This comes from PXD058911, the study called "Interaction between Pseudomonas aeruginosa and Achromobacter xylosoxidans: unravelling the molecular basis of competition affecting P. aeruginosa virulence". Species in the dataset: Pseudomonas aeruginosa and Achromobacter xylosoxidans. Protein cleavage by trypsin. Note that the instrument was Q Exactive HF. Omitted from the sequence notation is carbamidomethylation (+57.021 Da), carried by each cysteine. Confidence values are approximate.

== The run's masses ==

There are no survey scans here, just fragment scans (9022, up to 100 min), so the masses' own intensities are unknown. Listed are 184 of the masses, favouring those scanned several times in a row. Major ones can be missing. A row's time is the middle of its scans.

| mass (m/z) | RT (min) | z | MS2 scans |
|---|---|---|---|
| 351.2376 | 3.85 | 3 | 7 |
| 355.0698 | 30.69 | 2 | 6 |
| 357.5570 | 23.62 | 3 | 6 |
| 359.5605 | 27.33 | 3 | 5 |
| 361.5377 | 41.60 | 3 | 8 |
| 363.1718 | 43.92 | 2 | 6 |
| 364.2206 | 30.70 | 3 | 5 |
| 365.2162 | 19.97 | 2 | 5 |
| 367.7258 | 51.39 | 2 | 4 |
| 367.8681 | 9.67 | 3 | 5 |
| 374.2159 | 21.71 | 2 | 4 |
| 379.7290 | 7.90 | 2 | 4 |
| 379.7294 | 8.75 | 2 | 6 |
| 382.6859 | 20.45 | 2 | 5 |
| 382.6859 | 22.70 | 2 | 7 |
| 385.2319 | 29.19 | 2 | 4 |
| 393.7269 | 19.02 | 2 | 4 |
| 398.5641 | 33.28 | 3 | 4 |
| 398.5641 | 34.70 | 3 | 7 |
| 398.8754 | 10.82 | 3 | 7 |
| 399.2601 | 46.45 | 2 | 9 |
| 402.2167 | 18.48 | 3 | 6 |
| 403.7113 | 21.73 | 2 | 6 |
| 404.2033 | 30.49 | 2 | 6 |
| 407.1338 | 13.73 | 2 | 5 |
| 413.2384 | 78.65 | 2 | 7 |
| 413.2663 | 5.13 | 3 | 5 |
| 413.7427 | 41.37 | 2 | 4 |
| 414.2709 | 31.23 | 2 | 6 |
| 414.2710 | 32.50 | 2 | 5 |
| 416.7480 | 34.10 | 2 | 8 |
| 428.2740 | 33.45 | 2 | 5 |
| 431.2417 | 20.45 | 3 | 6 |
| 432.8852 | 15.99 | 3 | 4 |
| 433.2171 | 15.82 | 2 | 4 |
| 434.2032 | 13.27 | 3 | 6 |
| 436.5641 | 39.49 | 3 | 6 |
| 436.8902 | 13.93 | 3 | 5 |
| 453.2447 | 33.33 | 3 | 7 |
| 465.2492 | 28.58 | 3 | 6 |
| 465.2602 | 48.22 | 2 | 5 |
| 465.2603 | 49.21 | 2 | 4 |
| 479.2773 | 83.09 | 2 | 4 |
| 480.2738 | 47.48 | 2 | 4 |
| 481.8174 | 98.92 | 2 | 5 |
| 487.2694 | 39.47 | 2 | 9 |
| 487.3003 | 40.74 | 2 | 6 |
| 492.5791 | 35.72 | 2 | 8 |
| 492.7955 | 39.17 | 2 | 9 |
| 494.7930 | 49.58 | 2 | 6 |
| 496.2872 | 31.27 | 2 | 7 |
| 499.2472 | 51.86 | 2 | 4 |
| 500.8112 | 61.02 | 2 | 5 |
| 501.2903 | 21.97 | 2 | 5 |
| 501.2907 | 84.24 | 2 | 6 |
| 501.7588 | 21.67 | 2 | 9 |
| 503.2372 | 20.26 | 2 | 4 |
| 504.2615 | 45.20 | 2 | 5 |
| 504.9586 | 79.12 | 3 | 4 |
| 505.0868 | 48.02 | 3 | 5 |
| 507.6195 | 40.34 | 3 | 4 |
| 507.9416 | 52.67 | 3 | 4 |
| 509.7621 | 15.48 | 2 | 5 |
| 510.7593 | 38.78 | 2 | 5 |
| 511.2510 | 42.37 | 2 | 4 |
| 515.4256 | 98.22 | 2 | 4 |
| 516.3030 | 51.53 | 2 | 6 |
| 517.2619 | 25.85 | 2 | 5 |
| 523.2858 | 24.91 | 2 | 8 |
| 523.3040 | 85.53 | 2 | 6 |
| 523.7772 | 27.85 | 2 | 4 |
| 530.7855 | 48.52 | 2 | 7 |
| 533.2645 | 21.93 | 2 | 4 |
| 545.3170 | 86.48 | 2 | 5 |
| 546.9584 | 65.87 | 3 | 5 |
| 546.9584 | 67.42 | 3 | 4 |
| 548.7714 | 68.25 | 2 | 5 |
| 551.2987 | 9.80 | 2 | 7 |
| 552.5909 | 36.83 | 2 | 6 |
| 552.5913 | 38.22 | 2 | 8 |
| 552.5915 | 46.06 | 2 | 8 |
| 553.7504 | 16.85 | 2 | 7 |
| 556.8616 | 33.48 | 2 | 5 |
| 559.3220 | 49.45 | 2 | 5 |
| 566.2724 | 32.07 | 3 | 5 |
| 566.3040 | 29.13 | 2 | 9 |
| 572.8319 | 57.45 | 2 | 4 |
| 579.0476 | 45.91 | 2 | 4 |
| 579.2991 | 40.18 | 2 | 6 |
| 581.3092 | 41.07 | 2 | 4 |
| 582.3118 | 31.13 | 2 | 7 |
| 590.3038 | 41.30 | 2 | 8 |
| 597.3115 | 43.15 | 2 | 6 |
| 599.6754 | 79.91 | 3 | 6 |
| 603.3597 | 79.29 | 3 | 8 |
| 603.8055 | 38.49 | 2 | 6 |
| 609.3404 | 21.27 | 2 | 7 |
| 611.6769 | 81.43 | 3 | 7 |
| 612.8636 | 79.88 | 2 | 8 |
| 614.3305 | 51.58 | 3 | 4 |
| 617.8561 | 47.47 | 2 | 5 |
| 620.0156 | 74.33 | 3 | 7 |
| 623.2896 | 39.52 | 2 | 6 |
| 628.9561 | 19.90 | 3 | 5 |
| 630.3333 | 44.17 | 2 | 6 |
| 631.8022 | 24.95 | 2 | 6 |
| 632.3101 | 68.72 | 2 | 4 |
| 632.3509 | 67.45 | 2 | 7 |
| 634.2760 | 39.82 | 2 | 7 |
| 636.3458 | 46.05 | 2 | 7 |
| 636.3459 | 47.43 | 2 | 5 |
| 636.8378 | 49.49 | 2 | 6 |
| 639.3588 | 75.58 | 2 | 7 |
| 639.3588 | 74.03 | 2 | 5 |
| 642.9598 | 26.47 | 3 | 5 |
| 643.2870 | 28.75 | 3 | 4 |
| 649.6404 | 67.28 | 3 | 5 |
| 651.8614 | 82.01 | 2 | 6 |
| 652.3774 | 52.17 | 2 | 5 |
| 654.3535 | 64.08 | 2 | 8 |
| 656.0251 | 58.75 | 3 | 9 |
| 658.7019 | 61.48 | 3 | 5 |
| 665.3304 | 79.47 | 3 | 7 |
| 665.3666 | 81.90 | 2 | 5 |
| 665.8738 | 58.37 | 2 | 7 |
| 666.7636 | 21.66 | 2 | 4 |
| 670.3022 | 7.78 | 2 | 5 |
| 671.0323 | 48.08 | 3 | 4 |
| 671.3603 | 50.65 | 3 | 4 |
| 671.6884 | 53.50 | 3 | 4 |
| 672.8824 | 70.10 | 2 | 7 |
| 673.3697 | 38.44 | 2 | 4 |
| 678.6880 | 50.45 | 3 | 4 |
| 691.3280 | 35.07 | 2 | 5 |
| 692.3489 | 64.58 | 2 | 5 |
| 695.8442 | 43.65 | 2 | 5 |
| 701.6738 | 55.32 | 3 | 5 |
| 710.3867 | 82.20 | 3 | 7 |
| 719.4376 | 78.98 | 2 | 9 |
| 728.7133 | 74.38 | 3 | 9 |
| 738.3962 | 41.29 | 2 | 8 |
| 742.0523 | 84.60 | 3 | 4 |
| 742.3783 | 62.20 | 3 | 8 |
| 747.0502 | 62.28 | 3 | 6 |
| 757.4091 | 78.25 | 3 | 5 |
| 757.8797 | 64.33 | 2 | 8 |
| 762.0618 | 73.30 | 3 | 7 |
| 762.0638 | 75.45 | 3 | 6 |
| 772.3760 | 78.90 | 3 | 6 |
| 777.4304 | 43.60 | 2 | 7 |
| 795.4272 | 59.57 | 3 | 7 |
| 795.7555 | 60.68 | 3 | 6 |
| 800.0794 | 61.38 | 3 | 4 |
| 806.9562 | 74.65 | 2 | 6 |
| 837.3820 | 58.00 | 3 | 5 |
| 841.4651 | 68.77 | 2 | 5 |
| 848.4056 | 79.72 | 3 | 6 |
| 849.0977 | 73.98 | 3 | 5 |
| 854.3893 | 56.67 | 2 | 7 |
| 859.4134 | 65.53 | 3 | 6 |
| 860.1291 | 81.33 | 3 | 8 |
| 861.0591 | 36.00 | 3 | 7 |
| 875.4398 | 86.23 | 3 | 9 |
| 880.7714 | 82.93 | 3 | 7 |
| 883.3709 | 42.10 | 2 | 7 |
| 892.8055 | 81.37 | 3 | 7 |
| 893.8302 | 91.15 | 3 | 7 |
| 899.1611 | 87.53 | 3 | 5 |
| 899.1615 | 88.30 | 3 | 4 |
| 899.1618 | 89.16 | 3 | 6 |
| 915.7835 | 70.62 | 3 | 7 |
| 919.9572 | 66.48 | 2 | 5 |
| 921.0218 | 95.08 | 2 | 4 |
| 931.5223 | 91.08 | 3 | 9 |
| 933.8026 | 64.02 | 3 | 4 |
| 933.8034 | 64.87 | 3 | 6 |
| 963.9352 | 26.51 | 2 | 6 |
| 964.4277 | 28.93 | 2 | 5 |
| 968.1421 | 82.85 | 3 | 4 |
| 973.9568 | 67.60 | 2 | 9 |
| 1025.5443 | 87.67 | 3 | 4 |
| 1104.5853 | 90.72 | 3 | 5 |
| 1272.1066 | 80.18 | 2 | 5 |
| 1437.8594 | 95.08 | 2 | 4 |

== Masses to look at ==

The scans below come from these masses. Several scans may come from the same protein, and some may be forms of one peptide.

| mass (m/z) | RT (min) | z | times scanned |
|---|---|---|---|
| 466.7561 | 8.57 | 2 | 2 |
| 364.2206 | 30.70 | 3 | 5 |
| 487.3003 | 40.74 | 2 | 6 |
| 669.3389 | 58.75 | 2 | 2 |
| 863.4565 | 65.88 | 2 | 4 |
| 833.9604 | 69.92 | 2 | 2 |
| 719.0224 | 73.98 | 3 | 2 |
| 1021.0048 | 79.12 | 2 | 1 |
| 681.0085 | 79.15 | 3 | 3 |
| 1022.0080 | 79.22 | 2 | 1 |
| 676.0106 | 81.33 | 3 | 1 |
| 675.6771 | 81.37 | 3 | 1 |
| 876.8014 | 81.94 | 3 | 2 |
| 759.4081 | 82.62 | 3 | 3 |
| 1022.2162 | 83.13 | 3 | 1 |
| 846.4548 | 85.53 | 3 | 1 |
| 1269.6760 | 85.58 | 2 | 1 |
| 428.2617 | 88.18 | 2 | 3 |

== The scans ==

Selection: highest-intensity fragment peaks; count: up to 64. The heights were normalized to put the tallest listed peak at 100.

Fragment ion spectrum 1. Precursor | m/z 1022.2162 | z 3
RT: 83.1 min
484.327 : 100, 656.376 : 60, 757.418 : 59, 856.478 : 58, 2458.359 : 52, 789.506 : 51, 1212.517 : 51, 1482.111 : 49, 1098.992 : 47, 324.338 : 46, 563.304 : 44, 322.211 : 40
Sequence: AVAERELAEDLANAGVATEVVVVTGDPLVR via the M+1 peak
Confidence in the match: low
Matched peaks: y4 at 484.327 | y6 at 656.376 | y7 at 757.418 | y8 at 856.478

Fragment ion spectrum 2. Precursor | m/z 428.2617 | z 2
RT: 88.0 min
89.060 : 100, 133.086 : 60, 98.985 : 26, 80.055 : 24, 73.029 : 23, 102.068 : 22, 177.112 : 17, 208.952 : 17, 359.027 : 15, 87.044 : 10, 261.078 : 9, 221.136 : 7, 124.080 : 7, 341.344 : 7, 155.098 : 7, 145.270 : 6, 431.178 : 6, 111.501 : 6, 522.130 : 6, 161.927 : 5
Sequence: unknown

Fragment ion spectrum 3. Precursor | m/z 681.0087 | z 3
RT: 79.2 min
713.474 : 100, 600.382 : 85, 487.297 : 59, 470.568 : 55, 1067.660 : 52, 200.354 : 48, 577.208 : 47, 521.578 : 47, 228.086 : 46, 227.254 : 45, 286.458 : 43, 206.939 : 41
Sequence: IM(ox)ETADSFGCSLIIAGIAR
Confidence in the match: low
Matched peaks: y5 at 487.297 | y6 at 600.382 | y7 at 713.474

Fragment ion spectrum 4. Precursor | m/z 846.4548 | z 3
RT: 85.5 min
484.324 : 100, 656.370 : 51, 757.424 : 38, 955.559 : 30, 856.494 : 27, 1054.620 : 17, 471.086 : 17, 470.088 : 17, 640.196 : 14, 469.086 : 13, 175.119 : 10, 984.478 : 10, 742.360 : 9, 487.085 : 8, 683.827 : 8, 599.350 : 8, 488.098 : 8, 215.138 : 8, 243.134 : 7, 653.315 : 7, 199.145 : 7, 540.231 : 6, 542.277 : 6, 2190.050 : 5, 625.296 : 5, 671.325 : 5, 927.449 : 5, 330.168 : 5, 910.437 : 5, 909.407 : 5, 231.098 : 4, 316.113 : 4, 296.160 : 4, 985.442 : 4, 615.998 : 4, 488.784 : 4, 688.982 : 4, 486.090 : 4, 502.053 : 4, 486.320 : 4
Sequence: ELAEDLANAGVATEVVVVTGDPLVR
Confidence in the match: very high
Matched peaks: y1 at 175.119 | y4 at 484.324 | y5 at 599.350 | y6 at 656.370 | y7 at 757.424 | y8 at 856.494 | y9 at 955.559 | y10 at 1054.620 | b2 at 243.134 | b6 at 671.325 | b7 at 742.360 | b9 at 927.449 | b10 at 984.478 | b3-H2O at 296.160 | b5-H2O at 540.231 | b6-H2O at 653.315 | a2 at 215.138 | VV internal at 199.145 | TE internal at 231.098 | AED internal at 316.113 | TEV internal at 330.168

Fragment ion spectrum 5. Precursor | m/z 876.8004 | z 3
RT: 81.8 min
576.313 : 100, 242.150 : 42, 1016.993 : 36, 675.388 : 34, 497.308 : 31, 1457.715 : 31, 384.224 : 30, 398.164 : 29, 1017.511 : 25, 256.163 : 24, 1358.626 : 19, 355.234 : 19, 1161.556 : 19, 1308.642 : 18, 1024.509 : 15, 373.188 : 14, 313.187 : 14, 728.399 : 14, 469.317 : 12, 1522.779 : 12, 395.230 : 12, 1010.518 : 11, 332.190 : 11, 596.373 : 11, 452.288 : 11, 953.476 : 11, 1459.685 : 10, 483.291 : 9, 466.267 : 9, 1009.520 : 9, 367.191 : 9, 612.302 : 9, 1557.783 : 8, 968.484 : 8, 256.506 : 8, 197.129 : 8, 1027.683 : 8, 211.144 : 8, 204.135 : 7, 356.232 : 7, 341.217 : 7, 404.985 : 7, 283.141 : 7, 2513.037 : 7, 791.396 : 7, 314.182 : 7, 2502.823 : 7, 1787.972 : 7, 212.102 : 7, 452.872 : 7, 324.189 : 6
Sequence: AALQLVPNADLTLFHAYDVPFQGK
Confidence in the match: very high
Matched peaks: y2 at 204.135 | y3 at 332.190 | y5 at 576.313 | y6 at 675.388 | y8 at 953.476 | y9 at 1024.509 | y10 at 1161.556 | y11 at 1308.642 | y13 at 1522.779 | y17^2+ at 968.484 | y18^2+ at 1016.993 | b3 at 256.163 | b4 at 384.224 | b5 at 497.308 | b6 at 596.373 | y3-H2O at 314.182 | b4-NH3 at 367.191 | VP internal at 197.129 | PN internal at 212.102 | LQ internal at 242.150 | PNA internal at 283.141 | ALQ internal at 313.187 | QLV internal at 341.217 | LQL internal at 355.234 | PFQ internal at 373.188 | PNAD internal at 398.164 | PNADLT internal at 612.302

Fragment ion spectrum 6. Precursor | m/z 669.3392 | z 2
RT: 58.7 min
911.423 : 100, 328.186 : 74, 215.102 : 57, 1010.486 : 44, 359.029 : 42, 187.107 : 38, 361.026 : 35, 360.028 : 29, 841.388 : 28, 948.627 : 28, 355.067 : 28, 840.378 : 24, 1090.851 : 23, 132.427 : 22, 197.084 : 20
Sequence: DVLVATDFSAGSR
Confidence in the match: high
Matched peaks: y8 at 840.378 | y9 at 911.423 | y10 at 1010.486 | b2 at 215.102 | b3 at 328.186 | a2 at 187.107

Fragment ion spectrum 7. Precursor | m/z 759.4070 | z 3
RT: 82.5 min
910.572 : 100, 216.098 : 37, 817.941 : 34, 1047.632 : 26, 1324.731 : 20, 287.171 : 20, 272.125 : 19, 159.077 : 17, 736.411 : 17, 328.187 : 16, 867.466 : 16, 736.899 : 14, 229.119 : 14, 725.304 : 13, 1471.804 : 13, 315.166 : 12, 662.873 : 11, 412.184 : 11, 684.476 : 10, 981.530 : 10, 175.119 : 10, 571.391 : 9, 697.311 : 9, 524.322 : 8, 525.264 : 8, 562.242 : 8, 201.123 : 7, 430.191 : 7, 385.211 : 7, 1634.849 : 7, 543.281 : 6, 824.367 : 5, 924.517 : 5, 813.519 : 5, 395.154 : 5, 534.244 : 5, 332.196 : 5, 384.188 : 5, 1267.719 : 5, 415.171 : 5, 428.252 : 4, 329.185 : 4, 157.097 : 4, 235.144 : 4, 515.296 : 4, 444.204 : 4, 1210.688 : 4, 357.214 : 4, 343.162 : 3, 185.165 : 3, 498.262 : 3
Sequence: SAGVDLVYFGGYHPELGLLLR
Confidence in the match: very high
Matched peaks: y1 at 175.119 | y5 at 571.391 | y6 at 684.476 | y7 at 813.519 | y8 at 910.572 | y9 at 1047.632 | y9^2+ at 524.322 | y10 at 1210.688 | y11 at 1267.719 | y12 at 1324.731 | y12^2+ at 662.873 | y13 at 1471.804 | y13^2+ at 736.411 | y14 at 1634.849 | y14^2+ at 817.941 | y15^2+ at 867.466 | y17^2+ at 981.530 | b2 at 159.077 | b3 at 216.098 | b4 at 315.166 | b5 at 430.191 | b6 at 543.281 | b5-H2O at 412.184 | b6-H2O at 525.264 | a4 at 287.171 | GV internal at 157.097 | DL-CO internal at 201.123 | DL internal at 229.119 | GVD internal at 272.125 | VDL internal at 328.187 | AGVD internal at 343.162 | GVDL internal at 385.211 | GGYH internal at 415.171

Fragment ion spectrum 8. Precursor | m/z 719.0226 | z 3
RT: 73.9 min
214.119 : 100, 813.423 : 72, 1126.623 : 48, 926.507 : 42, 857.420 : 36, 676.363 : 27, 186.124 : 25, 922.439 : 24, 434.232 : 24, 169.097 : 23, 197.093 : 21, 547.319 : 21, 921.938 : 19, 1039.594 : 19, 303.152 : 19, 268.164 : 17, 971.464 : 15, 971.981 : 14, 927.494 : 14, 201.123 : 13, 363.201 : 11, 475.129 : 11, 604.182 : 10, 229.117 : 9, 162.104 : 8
Sequence: unidentified

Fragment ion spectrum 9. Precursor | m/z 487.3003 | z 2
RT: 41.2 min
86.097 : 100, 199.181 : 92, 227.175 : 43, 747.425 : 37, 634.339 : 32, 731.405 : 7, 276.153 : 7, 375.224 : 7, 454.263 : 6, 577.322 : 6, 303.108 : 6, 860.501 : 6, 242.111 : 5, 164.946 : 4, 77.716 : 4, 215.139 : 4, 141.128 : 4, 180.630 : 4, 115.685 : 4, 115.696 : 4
Sequence: LLLGTTVEK
Confidence in the match: very high
Matched peaks: y2 at 276.153 | y3 at 375.224 | y5 at 577.322 | y6 at 634.339 | y7 at 747.425 | y8 at 860.501 | b2 at 227.175 | a2 at 199.181 | Imm-L/I at 86.097

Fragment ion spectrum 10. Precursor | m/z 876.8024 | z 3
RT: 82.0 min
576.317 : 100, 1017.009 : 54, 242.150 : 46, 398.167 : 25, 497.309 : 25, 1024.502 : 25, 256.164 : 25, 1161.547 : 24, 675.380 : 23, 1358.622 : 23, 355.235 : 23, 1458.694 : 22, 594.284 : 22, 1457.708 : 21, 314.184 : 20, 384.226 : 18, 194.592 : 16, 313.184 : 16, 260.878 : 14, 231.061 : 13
The same precursor as scan 5 and at about the same time. Recurring here: scan 5's b3, b4, b5, y5, y6, y9, y10 and y18^2+.
Sequence: AALQLVPNADLTLFHAYDVPFQGK
Confidence in the match: high
Matched peaks: y5 at 576.317 | y6 at 675.380 | y9 at 1024.502 | y10 at 1161.547 | y18^2+ at 1017.009 | b3 at 256.164 | b4 at 384.226 | b5 at 497.309 | y3-H2O at 314.184 | LQ internal at 242.150 | ALQ internal at 313.184 | LQL internal at 355.235 | PNAD internal at 398.167

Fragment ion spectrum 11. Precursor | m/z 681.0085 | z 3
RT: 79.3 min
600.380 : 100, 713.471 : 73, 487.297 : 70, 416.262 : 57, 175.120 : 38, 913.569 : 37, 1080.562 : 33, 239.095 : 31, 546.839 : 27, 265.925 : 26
Sequence: IM(ox)ETADSFGCSLIIAGIAR
Confidence in the match: high
Matched peaks: y1 at 175.120 | y4 at 416.262 | y5 at 487.297 | y6 at 600.380 | y7 at 713.471 | y9 at 913.569

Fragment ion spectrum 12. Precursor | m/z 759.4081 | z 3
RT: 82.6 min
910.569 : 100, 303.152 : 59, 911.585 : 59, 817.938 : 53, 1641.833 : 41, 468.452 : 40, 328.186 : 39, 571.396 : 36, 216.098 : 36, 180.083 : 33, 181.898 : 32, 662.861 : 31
The same precursor as scan 7 and at about the same time. Shared peaks include scan 7's b3, y5, y8, y12^2+ and y14^2+.
Sequence: SAGVDLVYFGGYHPELGLLLR
Confidence in the match: high
Matched peaks: y5 at 571.396 | y8 at 910.569 | y12^2+ at 662.861 | y14^2+ at 817.938 | b3 at 216.098 | VDL internal at 328.186

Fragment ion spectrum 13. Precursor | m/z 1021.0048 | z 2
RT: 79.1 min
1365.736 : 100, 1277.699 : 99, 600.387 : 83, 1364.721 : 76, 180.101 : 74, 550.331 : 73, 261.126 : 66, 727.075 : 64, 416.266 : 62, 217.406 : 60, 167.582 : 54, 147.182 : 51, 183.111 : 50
Sequence: IM(ox)ETADSFGCSLIIAGIAR
Confidence in the match: high
Matched peaks: y4 at 416.266 | y6 at 600.387 | y12 at 1277.699 | y13 at 1364.721 | b2 at 261.126

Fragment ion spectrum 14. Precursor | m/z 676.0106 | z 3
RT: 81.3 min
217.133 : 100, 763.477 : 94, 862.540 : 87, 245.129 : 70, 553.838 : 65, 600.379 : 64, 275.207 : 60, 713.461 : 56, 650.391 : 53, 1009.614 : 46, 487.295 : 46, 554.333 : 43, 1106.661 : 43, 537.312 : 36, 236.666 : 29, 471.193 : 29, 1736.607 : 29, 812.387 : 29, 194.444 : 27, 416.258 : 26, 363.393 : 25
Sequence: IMETADSFGCSLIIAGIAR via the M+1 peak
Confidence in the match: high
Matched peaks: y4 at 416.258 | y5 at 487.295 | y6 at 600.379 | y7 at 713.461 | y10^2+ at 537.312 | b2 at 245.129 | a2 at 217.133

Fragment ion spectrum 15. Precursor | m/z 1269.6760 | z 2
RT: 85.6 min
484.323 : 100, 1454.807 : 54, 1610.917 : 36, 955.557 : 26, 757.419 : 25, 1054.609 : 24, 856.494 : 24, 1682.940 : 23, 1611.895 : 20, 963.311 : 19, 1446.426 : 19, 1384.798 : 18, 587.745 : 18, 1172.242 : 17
Sequence: ELAEDLANAGVATEVVVVTGDPLVR via the M+1 peak
Confidence in the match: high
Matched peaks: y4 at 484.323 | y7 at 757.419 | y8 at 856.494 | y9 at 955.557 | y10 at 1054.609 | y14 at 1454.807 | y16 at 1610.917

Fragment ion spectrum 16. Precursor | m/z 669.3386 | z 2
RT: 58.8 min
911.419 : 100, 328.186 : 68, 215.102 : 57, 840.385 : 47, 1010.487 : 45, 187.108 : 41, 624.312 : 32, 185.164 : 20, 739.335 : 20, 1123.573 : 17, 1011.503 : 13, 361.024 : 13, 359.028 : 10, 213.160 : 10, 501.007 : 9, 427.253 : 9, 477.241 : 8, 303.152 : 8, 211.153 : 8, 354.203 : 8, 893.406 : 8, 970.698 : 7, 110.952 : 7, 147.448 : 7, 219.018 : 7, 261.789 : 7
Same precursor as scan 6 and at about the same time. Recurring here: scan 6's b2, b3, y8, y9 and y10.
Sequence: DVLVATDFSAGSR
Confidence in the match: very high
Matched peaks: y5 at 477.241 | y6 at 624.312 | y7 at 739.335 | y8 at 840.385 | y9 at 911.419 | y10 at 1010.487 | y11 at 1123.573 | b2 at 215.102 | b3 at 328.186 | b4 at 427.253 | y9-H2O at 893.406 | a2 at 187.108 | VL-CO internal at 185.164 | VL internal at 213.160

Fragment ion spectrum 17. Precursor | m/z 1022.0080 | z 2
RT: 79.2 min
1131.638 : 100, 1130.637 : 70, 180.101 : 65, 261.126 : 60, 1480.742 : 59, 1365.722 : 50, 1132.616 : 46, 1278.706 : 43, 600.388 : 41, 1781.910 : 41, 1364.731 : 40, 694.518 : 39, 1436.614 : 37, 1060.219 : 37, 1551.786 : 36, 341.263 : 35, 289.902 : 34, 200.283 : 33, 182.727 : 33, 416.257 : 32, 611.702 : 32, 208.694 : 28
Sequence: IM(ox)ETADSFGCSLIIAGIAR via the M+2 peak
Confidence in the match: high
Matched peaks: y4 at 416.257 | y6 at 600.388 | y11 at 1130.637 | y13 at 1364.731 | b2 at 261.126 | y11 isotope at 1131.638

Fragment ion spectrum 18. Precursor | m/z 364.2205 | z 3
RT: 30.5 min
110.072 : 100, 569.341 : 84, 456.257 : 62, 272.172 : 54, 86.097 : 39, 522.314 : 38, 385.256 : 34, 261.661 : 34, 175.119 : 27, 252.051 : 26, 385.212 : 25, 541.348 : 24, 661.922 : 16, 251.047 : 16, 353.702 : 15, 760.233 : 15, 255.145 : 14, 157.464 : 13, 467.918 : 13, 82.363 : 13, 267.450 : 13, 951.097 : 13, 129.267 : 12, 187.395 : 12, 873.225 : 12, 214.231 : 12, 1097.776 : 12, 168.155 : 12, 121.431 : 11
Sequence: no confident match

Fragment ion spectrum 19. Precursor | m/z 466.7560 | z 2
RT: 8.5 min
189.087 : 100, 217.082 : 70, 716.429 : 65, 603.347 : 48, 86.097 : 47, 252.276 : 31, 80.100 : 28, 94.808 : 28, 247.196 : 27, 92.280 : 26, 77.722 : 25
Sequence: SEIDNVKK
Confidence in the match: low
Matched peaks: y5 at 603.347 | y6 at 716.429 | b2 at 217.082 | a2 at 189.087 | Imm-L/I at 86.097

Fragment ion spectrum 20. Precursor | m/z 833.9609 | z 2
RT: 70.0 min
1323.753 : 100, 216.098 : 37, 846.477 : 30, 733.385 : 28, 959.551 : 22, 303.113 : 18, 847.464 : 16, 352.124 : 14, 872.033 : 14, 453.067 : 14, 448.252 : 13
Sequence: SQQPGPILLATDLSAR
Confidence in the match: high
Matched peaks: y7 at 733.385 | y8 at 846.477 | y9 at 959.551 | y13 at 1323.753 | b2 at 216.098

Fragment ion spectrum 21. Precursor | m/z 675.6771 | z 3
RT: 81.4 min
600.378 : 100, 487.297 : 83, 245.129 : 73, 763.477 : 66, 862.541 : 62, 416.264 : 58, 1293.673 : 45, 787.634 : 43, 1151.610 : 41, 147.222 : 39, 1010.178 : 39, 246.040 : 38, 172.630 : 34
Relative to scan 11, the neutral mass is about 15.99 Da lighter. Recurring here: that scan's y4, y5 and y6.
Sequence: IMETADSFGCSLIIAGIAR
Confidence in the match: low
Matched peaks: y4 at 416.264 | y5 at 487.297 | y6 at 600.378 | b2 at 245.129

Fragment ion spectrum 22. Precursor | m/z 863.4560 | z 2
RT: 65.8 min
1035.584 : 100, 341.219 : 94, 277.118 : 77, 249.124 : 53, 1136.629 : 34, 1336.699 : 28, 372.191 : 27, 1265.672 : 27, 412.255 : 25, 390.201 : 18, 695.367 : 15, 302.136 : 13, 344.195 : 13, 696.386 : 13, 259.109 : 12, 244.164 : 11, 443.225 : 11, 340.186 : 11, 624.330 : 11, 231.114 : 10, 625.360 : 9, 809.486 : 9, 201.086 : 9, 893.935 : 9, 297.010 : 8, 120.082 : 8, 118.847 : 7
Sequence: EFIAETPELANVAPPK
Confidence in the match: very high
Matched peaks: y2 at 244.164 | y3 at 341.219 | y4 at 412.255 | y6 at 625.360 | y8 at 809.486 | y10 at 1035.584 | y11 at 1136.629 | y12 at 1265.672 | y13 at 1336.699 | b2 at 277.118 | b3 at 390.201 | y12-H2O^2+ at 624.330 | b2-H2O at 259.109 | b3-H2O at 372.191 | b4-H2O at 443.225 | a2 at 249.124 | AE internal at 201.086 | AET internal at 302.136 | PEL internal at 340.186 | Imm-F at 120.082

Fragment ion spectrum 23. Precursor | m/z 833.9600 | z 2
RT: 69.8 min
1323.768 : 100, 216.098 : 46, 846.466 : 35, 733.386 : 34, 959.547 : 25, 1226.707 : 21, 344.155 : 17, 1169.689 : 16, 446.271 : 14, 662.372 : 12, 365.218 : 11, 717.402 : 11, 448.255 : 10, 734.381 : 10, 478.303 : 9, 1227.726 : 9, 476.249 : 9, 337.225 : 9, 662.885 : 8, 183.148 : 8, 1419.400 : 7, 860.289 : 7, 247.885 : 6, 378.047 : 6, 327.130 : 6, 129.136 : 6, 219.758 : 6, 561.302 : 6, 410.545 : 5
Same precursor as scan 20 and at about the same time. Recurring here: scan 20's b2, y7, y8, y9 and y13.
Sequence: SQQPGPILLATDLSAR
Confidence in the match: very high
Matched peaks: y4 at 446.271 | y5 at 561.302 | y7 at 733.386 | y8 at 846.466 | y9 at 959.547 | y11 at 1169.689 | y12 at 1226.707 | y13 at 1323.768 | b2 at 216.098 | b3 at 344.155 | y14-H2O^2+ at 717.402 | b3-NH3 at 327.130 | PGPI internal at 365.218 | PGPIL internal at 478.303

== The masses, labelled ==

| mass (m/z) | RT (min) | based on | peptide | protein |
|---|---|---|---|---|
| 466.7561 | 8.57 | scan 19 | SEIDNVKK (uncertain) | KRT1 of Homo sapiens (or a close relative), a contaminant, if the peptide is right |
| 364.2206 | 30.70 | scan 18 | unlabelled | - |
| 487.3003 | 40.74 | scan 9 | LLLGTTVEK | Universal stress protein (A0A0D6FPI5) |
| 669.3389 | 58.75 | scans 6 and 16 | DVLVATDFSAGSR | Universal stress protein (A0A0D6FPI5) |
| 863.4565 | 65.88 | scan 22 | EFIAETPELANVAPPK | Universal stress protein (A0A0D6FPI5) |
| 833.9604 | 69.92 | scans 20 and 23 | SQQPGPILLATDLSAR | Universal stress protein (A0A0D6FPI5) |
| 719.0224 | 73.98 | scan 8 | unlabelled | - |
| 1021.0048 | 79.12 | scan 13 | IM(ox)ETADSFGCSLIIAGIAR | Universal stress protein (A0A0D6FPI5) |
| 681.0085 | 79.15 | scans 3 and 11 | IM(ox)ETADSFGCSLIIAGIAR | Universal stress protein (A0A0D6FPI5) |
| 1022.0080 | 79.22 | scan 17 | IM(ox)ETADSFGCSLIIAGIAR via the M+2 peak | Universal stress protein (A0A0D6FPI5) |
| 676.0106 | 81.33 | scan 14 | IMETADSFGCSLIIAGIAR via the M+1 peak | Universal stress protein (A0A0D6FPI5) |
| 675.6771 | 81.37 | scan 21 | IMETADSFGCSLIIAGIAR (uncertain) | Universal stress protein (A0A0D6FPI5), if the peptide is right |
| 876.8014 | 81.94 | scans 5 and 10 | AALQLVPNADLTLFHAYDVPFQGK | Universal stress protein (A0A0D6FPI5) |
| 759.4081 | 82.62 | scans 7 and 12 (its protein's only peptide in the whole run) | SAGVDLVYFGGYHPELGLLLR | Branched-chain amino acid ABC transporter substrate-binding protein (A0A109XW08) (rests on one peptide) |
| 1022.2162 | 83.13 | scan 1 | AVAERELAEDLANAGVATEVVVVTGDPLVR via the M+1 peak (uncertain) | Universal stress protein (A0A0D6FPI5), if the peptide is right |
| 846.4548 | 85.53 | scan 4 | ELAEDLANAGVATEVVVVTGDPLVR | Universal stress protein (A0A0D6FPI5) |
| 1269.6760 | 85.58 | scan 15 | ELAEDLANAGVATEVVVVTGDPLVR via the M+1 peak | Universal stress protein (A0A0D6FPI5) |
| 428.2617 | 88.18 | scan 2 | unlabelled | - |

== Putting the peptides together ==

- Scans 4, 5, 6, 9, 10, 11, 13, 14, 15, 16, 17, 20, 22 and 23: 7 peptides of Universal stress protein (O9570_08405, A0A0D6FPI5, Alcaligenes xylosoxydans). These scans cover residues 2-17, 70-113, 120-128, 150-162, 167-190 and 211-226 of its 289 residues. Scans 1, 3 and 21 may belong here too.